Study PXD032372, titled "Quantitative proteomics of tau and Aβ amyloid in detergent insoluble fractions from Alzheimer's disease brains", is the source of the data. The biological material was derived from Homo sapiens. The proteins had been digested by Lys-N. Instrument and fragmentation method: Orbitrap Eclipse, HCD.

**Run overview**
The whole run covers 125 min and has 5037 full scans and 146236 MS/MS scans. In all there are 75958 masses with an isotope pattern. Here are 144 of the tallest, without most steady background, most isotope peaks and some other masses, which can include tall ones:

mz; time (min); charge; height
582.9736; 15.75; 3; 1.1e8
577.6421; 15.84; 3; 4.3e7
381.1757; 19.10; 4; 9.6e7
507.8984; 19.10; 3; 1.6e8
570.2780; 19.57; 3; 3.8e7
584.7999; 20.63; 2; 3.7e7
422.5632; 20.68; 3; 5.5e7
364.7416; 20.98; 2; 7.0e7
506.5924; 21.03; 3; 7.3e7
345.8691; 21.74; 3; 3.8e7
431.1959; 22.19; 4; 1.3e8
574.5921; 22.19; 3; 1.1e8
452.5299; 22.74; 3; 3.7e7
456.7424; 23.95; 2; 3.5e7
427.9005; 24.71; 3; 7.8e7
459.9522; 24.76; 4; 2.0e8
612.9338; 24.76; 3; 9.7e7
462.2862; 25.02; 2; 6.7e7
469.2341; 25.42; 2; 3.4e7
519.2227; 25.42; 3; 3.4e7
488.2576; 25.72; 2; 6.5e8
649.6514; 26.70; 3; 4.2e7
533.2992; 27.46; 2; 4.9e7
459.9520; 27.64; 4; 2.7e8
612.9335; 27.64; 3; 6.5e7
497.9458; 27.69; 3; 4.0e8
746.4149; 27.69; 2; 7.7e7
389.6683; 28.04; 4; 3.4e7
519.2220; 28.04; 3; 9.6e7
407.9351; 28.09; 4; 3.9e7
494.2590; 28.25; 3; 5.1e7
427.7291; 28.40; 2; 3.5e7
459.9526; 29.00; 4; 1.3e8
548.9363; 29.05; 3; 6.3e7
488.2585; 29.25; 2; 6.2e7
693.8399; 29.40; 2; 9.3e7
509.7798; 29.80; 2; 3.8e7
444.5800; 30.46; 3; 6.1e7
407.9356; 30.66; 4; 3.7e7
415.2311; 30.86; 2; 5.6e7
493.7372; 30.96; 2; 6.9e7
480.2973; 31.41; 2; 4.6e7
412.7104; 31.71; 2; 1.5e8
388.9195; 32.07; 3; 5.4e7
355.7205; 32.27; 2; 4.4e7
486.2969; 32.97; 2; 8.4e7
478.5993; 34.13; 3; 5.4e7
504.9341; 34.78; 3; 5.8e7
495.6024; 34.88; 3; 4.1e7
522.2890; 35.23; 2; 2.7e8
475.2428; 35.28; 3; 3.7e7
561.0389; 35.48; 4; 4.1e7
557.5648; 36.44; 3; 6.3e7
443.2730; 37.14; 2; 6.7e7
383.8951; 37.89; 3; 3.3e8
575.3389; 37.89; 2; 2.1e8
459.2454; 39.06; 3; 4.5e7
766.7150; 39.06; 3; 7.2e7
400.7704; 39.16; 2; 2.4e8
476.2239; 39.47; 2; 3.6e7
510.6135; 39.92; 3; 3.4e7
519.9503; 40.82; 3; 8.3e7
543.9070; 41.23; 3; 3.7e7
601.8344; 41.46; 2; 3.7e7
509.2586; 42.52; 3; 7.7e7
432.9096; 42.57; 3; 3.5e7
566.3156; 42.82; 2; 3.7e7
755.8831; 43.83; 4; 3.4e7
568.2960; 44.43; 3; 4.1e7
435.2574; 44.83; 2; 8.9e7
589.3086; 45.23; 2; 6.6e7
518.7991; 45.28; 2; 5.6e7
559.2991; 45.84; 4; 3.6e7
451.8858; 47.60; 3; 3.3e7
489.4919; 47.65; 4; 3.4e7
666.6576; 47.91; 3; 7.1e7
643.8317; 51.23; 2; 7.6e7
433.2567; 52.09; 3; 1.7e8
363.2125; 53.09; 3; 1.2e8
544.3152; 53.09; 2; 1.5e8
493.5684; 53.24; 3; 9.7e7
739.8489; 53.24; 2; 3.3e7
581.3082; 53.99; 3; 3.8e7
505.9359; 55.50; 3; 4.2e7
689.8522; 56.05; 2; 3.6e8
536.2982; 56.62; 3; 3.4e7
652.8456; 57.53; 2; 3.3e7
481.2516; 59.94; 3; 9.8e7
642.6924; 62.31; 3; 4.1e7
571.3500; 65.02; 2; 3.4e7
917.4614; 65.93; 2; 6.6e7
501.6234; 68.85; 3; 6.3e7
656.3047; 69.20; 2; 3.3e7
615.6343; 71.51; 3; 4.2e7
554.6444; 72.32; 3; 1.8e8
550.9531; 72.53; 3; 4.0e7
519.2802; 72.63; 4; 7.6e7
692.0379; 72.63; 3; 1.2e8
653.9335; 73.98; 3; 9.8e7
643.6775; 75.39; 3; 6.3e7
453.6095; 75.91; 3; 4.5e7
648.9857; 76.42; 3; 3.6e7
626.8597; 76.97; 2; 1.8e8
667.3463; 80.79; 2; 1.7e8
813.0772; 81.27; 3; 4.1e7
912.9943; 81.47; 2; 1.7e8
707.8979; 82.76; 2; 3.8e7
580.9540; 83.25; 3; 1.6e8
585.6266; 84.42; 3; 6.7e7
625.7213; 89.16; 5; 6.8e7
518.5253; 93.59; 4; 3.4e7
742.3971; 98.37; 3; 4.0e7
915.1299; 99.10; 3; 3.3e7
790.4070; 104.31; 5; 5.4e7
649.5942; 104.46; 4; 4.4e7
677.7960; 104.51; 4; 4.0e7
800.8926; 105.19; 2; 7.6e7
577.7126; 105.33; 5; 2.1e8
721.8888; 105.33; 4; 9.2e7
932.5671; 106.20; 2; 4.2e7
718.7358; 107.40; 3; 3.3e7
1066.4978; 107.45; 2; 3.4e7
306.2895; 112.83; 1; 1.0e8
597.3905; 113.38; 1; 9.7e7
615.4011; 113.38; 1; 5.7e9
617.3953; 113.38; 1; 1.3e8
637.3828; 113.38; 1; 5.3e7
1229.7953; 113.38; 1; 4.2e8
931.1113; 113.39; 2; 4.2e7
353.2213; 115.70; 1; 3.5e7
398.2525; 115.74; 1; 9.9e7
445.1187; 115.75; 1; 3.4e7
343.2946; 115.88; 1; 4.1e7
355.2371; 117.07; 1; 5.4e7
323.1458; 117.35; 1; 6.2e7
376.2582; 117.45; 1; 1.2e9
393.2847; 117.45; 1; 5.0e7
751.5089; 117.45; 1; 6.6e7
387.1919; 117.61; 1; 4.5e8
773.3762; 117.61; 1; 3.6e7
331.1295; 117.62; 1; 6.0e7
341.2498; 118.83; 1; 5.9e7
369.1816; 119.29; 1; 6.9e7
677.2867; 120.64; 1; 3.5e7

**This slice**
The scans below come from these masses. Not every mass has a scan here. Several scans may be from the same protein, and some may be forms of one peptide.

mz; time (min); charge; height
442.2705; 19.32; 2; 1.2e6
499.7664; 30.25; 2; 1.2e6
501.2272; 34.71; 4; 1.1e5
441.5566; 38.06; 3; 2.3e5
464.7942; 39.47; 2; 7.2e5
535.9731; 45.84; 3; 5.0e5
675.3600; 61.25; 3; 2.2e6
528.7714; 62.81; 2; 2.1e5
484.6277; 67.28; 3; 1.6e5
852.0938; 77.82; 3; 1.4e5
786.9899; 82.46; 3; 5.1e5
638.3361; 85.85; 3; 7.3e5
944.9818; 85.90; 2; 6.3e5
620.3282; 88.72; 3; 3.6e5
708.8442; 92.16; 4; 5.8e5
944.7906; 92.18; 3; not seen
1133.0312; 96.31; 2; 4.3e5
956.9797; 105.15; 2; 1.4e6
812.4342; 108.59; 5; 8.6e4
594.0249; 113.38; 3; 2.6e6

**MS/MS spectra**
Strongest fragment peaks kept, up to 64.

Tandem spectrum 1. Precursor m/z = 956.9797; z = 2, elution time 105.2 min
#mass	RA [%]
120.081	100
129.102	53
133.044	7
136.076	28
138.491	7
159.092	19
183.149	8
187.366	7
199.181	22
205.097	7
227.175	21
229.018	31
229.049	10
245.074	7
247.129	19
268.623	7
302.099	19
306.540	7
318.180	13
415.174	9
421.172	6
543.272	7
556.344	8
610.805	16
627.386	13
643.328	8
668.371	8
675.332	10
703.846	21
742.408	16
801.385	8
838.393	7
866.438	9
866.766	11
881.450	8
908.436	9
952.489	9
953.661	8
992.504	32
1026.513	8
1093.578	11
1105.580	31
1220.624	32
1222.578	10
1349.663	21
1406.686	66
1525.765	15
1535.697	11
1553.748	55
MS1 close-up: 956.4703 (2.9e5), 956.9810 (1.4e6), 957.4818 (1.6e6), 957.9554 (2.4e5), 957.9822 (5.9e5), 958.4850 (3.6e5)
Putative IDs:
1. KLGGSLADSYLDEGFLLD (almost certain)
From: T-complex protein 1 subunit beta (CCT2, P78371)
Identified fragments:
247.129 → y2
556.344 → b6
627.386 → b7
742.408 → b8
992.504 → b10
1105.580 → b11
1220.624 → b12
610.805 → b12^2+
1349.663 → b13
675.332 → b13^2+
1406.686 → b14
703.846 → b14^2+
1553.748 → b15
881.450 → b17-18^2+
199.181 → internal-LL-28
205.097 → internal-GF
227.175 → internal-LL
302.099 → internal-DEG
318.180 → internal-GFL
120.081 → F immonium
136.076 → Y immonium

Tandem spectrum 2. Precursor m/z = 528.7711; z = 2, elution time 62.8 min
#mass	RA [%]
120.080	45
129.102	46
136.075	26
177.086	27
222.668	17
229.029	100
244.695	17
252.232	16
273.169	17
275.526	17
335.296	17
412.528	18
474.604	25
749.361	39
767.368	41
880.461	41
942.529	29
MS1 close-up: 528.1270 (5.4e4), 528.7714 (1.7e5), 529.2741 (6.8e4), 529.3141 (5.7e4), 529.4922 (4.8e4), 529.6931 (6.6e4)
Putative IDs:
1. KGFFEGTIAS (about even)
From: Coatomer subunit alpha (COPA, P53621), if the peptide is right
Identified fragments:
177.086 → y2
767.368 → b7
880.461 → b8
749.361 → b7-18
120.080 → F immonium

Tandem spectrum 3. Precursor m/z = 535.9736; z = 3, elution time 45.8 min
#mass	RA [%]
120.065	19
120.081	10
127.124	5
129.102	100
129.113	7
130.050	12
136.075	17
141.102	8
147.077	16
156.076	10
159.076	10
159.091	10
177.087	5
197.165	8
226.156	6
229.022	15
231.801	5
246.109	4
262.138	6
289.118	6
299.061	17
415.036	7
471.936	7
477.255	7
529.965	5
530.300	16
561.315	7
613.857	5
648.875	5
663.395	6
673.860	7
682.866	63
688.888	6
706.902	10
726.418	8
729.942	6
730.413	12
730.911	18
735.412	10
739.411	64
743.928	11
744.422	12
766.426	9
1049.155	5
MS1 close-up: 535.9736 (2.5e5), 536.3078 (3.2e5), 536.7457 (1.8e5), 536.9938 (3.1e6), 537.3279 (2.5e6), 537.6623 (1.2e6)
Putative IDs:
1. KKPPLSNGHVSNKVT (more likely than not)
From: Integrator complex subunit 15 (INTS15, Q96N11), if the peptide is right
Identified fragments:
120.065 → y1
739.411 → y14^2+
129.102 → b2^2+
226.156 → b4^2+
743.928 → b14^2+
766.426 → y7-18
735.412 → b14-17^2+
529.965 → precursor-18^3+
530.300 → precursor-17^3+

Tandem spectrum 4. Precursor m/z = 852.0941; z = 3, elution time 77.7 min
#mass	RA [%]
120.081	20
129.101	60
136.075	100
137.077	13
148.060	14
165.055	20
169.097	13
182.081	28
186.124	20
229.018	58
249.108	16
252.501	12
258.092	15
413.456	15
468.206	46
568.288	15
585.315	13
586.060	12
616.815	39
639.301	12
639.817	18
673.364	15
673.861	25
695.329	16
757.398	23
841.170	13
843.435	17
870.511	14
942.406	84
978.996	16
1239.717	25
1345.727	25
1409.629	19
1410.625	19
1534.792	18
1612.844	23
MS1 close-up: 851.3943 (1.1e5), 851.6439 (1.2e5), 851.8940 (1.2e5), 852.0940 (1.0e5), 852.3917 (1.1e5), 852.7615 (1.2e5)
Putative IDs:
1. KLTRESGTDFPIPAVPPGTDPETE (highly likely)
From: Septin-4 (SEPTIN4, O43236)
Identified fragments:
148.060 → y1
249.108 → y2
942.406 → y9
568.288 → b10^2+
616.815 → b11^2+
1345.727 → b12
673.364 → b12^2+
757.398 → b14^2+
1612.844 → b15
468.206 → internal-PPGTD
120.081 → F immonium
673.861 → b12^2+ iso1

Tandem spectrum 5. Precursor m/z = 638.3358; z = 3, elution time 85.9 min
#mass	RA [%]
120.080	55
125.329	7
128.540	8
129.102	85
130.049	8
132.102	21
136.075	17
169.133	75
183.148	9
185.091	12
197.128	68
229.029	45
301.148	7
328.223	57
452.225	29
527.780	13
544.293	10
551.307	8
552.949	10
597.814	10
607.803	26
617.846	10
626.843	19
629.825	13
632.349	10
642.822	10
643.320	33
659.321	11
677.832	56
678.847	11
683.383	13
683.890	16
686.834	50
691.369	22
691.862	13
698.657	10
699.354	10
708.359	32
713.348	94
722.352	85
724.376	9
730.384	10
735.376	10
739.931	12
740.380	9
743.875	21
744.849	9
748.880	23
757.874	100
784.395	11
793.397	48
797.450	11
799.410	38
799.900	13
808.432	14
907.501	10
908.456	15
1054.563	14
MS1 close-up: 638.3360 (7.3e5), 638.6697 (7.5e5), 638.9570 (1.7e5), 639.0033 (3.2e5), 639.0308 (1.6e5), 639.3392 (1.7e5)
Putative IDs:
1. KVGADLSHVFC(cam)ASAAAPVI (almost certain)
From: ATP-dependent (S)-NAD(P)H-hydrate dehydratase (NAXD, Q8IW45)
Identified fragments:
132.102 → y1
328.223 → y3
808.432 → b8
907.501 → b9
1054.563 → b10
527.780 → b10^2+
607.803 → b11^2+
643.320 → b12^2+
686.834 → b13^2+
722.352 → b14^2+
757.874 → b15^2+
793.397 → b16^2+
677.832 → b13-18^2+
713.348 → b14-18^2+
784.395 → b16-18^2+
169.133 → internal-PV-28
197.128 → internal-PV
301.148 → internal-ASAA
120.080 → F immonium

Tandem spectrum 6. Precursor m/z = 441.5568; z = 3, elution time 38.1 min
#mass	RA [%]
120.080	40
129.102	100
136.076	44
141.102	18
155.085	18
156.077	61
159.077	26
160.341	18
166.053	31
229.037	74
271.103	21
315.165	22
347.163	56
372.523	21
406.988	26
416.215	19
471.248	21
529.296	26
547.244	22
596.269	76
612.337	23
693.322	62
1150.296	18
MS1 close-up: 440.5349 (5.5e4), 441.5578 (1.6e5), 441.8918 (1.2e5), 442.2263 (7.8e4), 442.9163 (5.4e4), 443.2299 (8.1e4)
Putative IDs:
1. KADTLTPPEVDH (almost certain)
From: Septin-4 (SEPTIN4, O43236)
Identified fragments:
156.077 → y1
271.103 → y2
596.269 → y5
693.322 → y6
347.163 → y6^2+
315.165 → b3
416.215 → b4
529.296 → b5
612.337 → b6-18

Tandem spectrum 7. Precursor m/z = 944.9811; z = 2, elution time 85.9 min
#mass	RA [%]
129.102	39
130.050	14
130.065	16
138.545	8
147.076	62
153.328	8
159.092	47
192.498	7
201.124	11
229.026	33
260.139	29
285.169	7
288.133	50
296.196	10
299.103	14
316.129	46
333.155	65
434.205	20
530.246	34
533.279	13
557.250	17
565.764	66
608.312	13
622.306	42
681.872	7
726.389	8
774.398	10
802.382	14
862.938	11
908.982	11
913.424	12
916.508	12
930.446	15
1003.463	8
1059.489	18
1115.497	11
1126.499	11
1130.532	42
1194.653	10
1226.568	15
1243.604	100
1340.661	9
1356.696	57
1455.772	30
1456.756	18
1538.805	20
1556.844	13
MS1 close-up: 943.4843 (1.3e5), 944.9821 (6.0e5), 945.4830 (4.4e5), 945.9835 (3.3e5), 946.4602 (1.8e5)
Putative IDs:
1. KC(cam)SLQNAQEALIVTWQ (almost certain)
From: OX-2 membrane glycoprotein (CD200, P41217)
Identified fragments:
147.076 → y1
333.155 → y2
434.205 → y3
533.279 → y4
802.382 → b7
930.446 → b8
1059.489 → b9
530.246 → b9^2+
1130.532 → b10
565.764 → b10^2+
1243.604 → b11
622.306 → b11^2+
1356.696 → b12
1455.772 → b13
130.050 → y1-17
316.129 → y2-17
913.424 → b8-17
557.250 → b10-17^2+
1226.568 → b11-17
1538.805 → b14-18
862.938 → b15-18^2+
201.124 → internal-SL
260.139 → internal-TW-28
288.133 → internal-TW
159.092 → W immonium

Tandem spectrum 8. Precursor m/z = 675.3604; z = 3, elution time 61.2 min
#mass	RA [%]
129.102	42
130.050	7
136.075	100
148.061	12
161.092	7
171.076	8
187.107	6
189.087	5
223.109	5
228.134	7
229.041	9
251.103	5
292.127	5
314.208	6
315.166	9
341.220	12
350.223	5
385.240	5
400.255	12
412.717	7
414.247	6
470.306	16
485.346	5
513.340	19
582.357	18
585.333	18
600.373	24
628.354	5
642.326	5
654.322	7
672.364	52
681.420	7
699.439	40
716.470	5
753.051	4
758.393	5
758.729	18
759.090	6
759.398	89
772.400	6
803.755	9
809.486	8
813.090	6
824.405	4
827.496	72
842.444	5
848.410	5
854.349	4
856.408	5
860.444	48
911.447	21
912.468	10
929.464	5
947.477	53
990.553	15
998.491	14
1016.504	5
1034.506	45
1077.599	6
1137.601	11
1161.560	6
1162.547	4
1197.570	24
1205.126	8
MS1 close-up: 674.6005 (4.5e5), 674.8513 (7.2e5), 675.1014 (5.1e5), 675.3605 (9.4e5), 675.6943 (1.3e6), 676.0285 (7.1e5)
Putative IDs:
1. KSALLSVQYSSTSSDRPVV (almost certain)
From: Hepatic and glial cell adhesion molecule (HEPACAM, Q14CZ8)
Identified fragments:
314.208 → y3
470.306 → y4
585.333 → y5
672.364 → y6
759.398 → y7
860.444 → y8
947.477 → y9
1034.506 → y10
1197.570 → y11
400.255 → b4
513.340 → b5
600.373 → b6
699.439 → b7
350.223 → b7^2+
827.496 → b8
414.247 → b8^2+
990.553 → b9
1077.599 → b10
842.444 → y8-18
929.464 → y9-18
1016.504 → y10-18
654.322 → y12-18^2+
582.357 → b6-18
681.420 → b7-18
341.220 → b7-18^2+
809.486 → b8-18
485.346 → a5
161.092 → internal-ST-28
171.076 → internal-ST-18
187.107 → internal-SV
189.087 → internal-ST
223.109 → internal-YS-28
228.134 → internal-VQ
251.103 → internal-YS
292.127 → internal-QY
315.166 → internal-SVQ
136.075 → Y immonium

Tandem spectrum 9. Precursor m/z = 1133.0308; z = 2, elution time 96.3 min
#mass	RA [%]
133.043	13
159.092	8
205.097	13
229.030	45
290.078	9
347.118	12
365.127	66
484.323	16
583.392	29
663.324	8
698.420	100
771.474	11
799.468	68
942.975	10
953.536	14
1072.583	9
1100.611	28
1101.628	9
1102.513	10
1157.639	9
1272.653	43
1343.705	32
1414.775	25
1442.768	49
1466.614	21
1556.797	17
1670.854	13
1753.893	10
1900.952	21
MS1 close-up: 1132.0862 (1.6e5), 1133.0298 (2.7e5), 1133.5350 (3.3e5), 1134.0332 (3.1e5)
Putative IDs:
1. RLTIVDTPGFGDAVNNTEC(cam)W (almost certain)
From: Septin-4 (SEPTIN4, O43236)
Identified fragments:
205.097 → y1
365.127 → y2
1466.614 → y13
484.323 → b4
583.392 → b5
698.420 → b6
799.468 → b7
953.536 → b9
1100.611 → b10
1157.639 → b11
1272.653 → b12
1343.705 → b13
1442.768 → b14
1556.797 → b15
1670.854 → b16
1900.952 → b18
347.118 → y2-18
1753.893 → b17-18
771.474 → a7
1414.775 → a14
290.078 → internal-EC(cam)
133.043 → C(cam) immonium
159.092 → W immonium

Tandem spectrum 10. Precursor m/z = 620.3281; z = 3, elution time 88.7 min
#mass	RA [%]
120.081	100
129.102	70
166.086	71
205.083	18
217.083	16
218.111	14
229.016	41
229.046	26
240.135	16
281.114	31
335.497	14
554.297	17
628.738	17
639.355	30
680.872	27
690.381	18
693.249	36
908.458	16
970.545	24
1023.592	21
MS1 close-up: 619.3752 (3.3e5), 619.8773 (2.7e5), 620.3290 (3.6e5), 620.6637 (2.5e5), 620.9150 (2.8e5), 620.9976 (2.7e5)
Putative IDs:
1. KEVIC(cam)QVLHLGTVTDF (highly likely)
From: OX-2 membrane glycoprotein (CD200, P41217)
Identified fragments:
166.086 → y1
281.114 → y2
970.545 → b8
554.297 → b9^2+
639.355 → b11^2+
240.135 → b2-18
680.872 → b12-18^2+
217.083 → internal-TD
120.081 → F immonium

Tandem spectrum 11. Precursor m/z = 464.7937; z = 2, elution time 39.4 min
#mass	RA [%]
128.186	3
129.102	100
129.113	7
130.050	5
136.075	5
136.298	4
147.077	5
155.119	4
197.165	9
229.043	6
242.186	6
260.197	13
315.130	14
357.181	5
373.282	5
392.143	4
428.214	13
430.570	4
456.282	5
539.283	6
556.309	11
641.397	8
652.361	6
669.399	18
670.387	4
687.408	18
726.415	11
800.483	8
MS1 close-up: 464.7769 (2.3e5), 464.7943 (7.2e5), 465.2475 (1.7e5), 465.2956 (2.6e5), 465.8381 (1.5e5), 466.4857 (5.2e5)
Putative IDs:
1. KIANELKL (almost certain)
From: Serine/threonine-protein kinase MARK2 (MARK2, Q7KZI7) (or a close relative)
Identified fragments:
260.197 → y2
373.282 → y3
687.408 → y6
800.483 → y7
242.186 → b2
556.309 → b5
669.399 → b6
670.387 → y6-17
539.283 → b5-17
652.361 → b6-17
641.397 → a6
456.282 → precursor-17^2+
315.130 → internal-ANE
428.214 → internal-IANE

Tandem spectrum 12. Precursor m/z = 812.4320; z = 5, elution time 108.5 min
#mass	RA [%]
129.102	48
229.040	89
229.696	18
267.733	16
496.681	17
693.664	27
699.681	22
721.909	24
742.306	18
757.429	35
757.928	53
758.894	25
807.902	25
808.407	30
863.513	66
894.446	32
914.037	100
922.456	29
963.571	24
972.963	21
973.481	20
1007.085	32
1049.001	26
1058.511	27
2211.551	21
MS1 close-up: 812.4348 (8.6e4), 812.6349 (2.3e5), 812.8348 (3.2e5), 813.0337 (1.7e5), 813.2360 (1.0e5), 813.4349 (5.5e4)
Putative IDs:
1. KVLVDMSRVQDDEVGDGTTSVTVLAAELLREAESLIAK (about even)
From: T-complex protein 1 subunit beta (CCT2, P78371), if the peptide is right
Identified fragments:
721.909 → y13^2+
757.429 → y14^2+
863.513 → y16^2+
914.037 → y17^2+
963.571 → y18^2+
1007.085 → y19^2+
807.902 → b14^2+
922.456 → b17^2+
972.963 → b18^2+
129.102 → y1-18
1058.511 → b20-17^2+
757.928 → y14^2+ iso1
808.407 → b14^2+ iso1

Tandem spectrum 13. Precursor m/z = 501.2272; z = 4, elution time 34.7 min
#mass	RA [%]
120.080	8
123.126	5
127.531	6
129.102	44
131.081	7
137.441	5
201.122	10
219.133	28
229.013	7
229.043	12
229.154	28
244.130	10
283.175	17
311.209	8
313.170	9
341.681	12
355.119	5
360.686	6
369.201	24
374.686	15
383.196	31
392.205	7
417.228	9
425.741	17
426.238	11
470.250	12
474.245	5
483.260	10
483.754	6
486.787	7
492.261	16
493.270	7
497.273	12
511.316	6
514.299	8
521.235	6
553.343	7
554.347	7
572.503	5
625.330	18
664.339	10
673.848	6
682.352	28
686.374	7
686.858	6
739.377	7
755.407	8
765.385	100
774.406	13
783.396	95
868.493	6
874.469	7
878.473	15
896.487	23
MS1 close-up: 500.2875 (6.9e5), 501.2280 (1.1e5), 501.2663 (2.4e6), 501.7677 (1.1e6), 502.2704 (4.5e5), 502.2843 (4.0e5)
Putative IDs:
1. KDM(ox)QEQGQFETEM(ox)LQK (about even)
From: A-kinase anchor protein 9 (AKAP9, Q99996), if the peptide is right
Identified fragments:
664.339 → y5
765.385 → y6
383.196 → y6^2+
244.130 → b2
129.102 → y1-18
374.686 → y6-17^2+
120.080 → F immonium

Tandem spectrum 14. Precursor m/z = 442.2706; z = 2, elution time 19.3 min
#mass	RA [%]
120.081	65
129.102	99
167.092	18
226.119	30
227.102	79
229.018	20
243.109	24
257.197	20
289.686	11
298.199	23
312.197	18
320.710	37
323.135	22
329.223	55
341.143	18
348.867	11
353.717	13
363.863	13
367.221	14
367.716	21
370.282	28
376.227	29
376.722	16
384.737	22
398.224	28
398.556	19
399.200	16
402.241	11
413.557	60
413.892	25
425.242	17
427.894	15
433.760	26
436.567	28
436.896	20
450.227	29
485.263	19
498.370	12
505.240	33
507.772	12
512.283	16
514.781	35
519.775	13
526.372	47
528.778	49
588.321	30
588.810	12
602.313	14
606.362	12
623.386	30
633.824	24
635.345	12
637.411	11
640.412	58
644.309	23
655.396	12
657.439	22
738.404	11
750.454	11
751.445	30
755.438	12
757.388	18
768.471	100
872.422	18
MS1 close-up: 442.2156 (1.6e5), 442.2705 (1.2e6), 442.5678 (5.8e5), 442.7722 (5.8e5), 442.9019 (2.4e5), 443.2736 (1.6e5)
Putative IDs:
1. KKIGVNQP (almost certain)
From: T-complex protein 1 subunit beta (CCT2, P78371)
Identified fragments:
755.438 → y7
257.197 → b2
370.282 → b3
526.372 → b5
640.412 → b6
320.710 → b6^2+
768.471 → b7
384.737 → b7^2+
226.119 → y2-18
227.102 → y2-17
341.143 → y3-17
623.386 → b6-17
312.197 → b6-17^2+
750.454 → b7-18
751.445 → b7-17
376.227 → b7-17^2+
433.760 → precursor-17^2+
399.200 → internal-GVNQ

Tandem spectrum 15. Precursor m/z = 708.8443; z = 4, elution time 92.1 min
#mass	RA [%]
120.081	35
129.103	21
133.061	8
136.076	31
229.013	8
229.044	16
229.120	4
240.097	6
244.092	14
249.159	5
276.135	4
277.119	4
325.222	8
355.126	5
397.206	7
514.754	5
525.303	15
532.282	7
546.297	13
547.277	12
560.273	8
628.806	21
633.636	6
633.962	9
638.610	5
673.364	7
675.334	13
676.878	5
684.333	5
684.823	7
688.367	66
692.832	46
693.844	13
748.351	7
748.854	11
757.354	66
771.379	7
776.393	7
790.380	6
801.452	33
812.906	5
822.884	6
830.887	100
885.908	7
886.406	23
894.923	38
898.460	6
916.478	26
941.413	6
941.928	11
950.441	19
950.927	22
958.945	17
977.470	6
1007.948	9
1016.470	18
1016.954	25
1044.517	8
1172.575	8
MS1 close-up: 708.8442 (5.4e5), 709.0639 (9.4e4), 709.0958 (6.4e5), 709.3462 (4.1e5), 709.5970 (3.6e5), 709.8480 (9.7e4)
Putative IDs:
1. KPVAEYIDQQFEQYFRDESGLNR (almost certain)
From: Septin-4 (SEPTIN4, O43236)
Identified fragments:
546.297 → y5
675.334 → y6
790.380 → y7
547.277 → y9^2+
628.806 → y10^2+
692.832 → y11^2+
757.354 → y12^2+
830.887 → y13^2+
894.923 → y14^2+
958.945 → y15^2+
1016.470 → y16^2+
325.222 → b3
525.303 → b5
688.367 → b6
801.452 → b7
916.478 → b8
1172.575 → b10
748.351 → y12-18^2+
748.854 → y12-17^2+
885.908 → y14-18^2+
886.406 → y14-17^2+
950.441 → y15-17^2+
1007.948 → y16-17^2+
898.460 → b8-18
229.120 → internal-ID
244.092 → internal-DQ
276.135 → internal-QF
277.119 → internal-FE
397.206 → internal-PVAE
560.273 → internal-PVAEY
120.081 → F immonium
136.076 → Y immonium

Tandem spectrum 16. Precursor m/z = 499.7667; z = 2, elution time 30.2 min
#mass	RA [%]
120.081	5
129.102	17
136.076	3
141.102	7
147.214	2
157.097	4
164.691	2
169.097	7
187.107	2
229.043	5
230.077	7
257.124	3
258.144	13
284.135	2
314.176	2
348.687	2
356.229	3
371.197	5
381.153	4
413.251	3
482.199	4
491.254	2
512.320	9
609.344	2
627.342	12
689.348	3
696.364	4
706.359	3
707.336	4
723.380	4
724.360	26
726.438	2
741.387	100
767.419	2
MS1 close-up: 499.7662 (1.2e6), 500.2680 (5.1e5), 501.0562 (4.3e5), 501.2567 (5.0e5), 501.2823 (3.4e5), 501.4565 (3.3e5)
Putative IDs:
1. KNIGVDNPAA (almost certain)
From: T-complex protein 1 subunit beta (CCT2, P78371)
Identified fragments:
258.144 → y3
356.229 → b3
413.251 → b4
512.320 → b5
627.342 → b6
314.176 → b6^2+
741.387 → b7
371.197 → b7^2+
723.380 → b7-18
724.360 → b7-17
491.254 → precursor-17^2+
129.102 → internal-GV-28
141.102 → internal-PA-28
157.097 → internal-GV
169.097 → internal-PA
230.077 → internal-DN

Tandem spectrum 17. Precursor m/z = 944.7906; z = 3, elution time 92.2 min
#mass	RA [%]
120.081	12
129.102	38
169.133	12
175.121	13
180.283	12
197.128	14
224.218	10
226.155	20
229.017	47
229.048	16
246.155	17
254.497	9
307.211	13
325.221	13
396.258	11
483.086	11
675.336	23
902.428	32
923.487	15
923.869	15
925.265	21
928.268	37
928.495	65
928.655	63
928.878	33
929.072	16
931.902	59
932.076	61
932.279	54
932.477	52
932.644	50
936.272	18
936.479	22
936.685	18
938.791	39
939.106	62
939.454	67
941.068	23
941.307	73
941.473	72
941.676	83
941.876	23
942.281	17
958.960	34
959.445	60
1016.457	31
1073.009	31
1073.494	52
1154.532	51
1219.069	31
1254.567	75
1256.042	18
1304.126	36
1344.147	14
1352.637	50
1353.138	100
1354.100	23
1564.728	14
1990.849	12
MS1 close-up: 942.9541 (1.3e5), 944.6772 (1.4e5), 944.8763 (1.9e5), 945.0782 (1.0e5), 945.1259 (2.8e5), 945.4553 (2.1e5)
Same neutral mass as scan 15, at another charge and at about the same time. The peaks in common include scan 15's b3, y6, y15^2+ and y16^2+.
Putative IDs:
1. KPVAEYIDQQFEQYFRDESGLNR (highly likely)
From: Septin-4 (SEPTIN4, O43236)
Identified fragments:
175.121 → y1
675.336 → y6
958.960 → y15^2+
1016.457 → y16^2+
1073.009 → y17^2+
1154.532 → y18^2+
1219.069 → y19^2+
1254.567 → y20^2+
1304.126 → y21^2+
1352.637 → y22^2+
226.155 → b2
325.221 → b3
396.258 → b4
1344.147 → y22-17^2+
307.211 → b3-18
938.791 → precursor-18^3+
939.106 → precursor-17^3+
120.081 → F immonium
1353.138 → y22^2+ iso1

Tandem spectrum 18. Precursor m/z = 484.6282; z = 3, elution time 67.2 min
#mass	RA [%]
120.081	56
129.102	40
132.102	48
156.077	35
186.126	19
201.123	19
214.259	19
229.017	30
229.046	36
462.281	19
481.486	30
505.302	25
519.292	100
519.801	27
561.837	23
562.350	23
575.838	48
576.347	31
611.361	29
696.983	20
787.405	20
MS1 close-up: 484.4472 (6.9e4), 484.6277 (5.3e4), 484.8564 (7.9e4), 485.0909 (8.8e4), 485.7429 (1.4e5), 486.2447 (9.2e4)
Putative IDs:
1. KGSALRNPVNLAVL (highly likely)
From: Glutamate receptor 1 (GRIA1, P42261)
Identified fragments:
132.102 → y1
186.126 → b2
462.281 → b9^2+
519.292 → b10^2+
575.838 → b11^2+
611.361 → b12^2+

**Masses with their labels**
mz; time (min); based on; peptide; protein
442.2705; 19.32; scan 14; KKIGVNQP; CCT2
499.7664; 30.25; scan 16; KNIGVDNPAA; CCT2
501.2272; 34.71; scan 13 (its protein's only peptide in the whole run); KDM(ox)QEQGQFETEM(ox)LQK (uncertain); AKAP9, if the peptide is right (rests on one peptide)
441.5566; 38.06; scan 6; KADTLTPPEVDH; SEPTIN4
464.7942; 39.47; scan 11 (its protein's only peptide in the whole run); KIANELKL; MARK2 (or a close relative) (rests on one peptide)
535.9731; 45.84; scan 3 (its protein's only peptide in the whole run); KKPPLSNGHVSNKVT (uncertain); INTS15, if the peptide is right (rests on one peptide)
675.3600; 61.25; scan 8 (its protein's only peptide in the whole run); KSALLSVQYSSTSSDRPVV; HEPACAM (rests on one peptide)
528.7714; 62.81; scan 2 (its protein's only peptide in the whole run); KGFFEGTIAS (uncertain); COPA, if the peptide is right (rests on one peptide)
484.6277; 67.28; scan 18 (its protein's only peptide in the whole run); KGSALRNPVNLAVL; GRIA1 (rests on one peptide)
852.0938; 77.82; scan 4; KLTRESGTDFPIPAVPPGTDPETE; SEPTIN4
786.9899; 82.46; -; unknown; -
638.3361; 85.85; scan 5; KVGADLSHVFC(cam)ASAAAPVI; NAXD
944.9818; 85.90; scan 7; KC(cam)SLQNAQEALIVTWQ; CD200
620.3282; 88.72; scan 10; KEVIC(cam)QVLHLGTVTDF; CD200
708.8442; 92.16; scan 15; KPVAEYIDQQFEQYFRDESGLNR; SEPTIN4
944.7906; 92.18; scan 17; KPVAEYIDQQFEQYFRDESGLNR; SEPTIN4
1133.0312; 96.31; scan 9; RLTIVDTPGFGDAVNNTEC(cam)W; SEPTIN4
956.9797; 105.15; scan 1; KLGGSLADSYLDEGFLLD; CCT2
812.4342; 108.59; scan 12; KVLVDMSRVQDDEVGDGTTSVTVLAAELLREAESLIAK (uncertain); CCT2, if the peptide is right
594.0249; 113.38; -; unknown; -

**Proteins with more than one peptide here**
- Scans 1, 14 and 16: 3 peptides of T-complex protein 1 subunit beta (CCT2, P78371). These scans cover residues 72-81 and 204-229 of its 535 residues. Scan 12 may belong here too.
- Scans 4, 6, 9, 15 and 17: 4 peptides of Septin-4 (SEPTIN4, O43236). These scans cover residues 203-245, 290-301 and 427-450 of its 478 residues.
- Scans 7 and 10: 2 peptides of OX-2 membrane glycoprotein (CD200, P41217). These scans cover residues 50-65 and 210-225 of its 278 residues.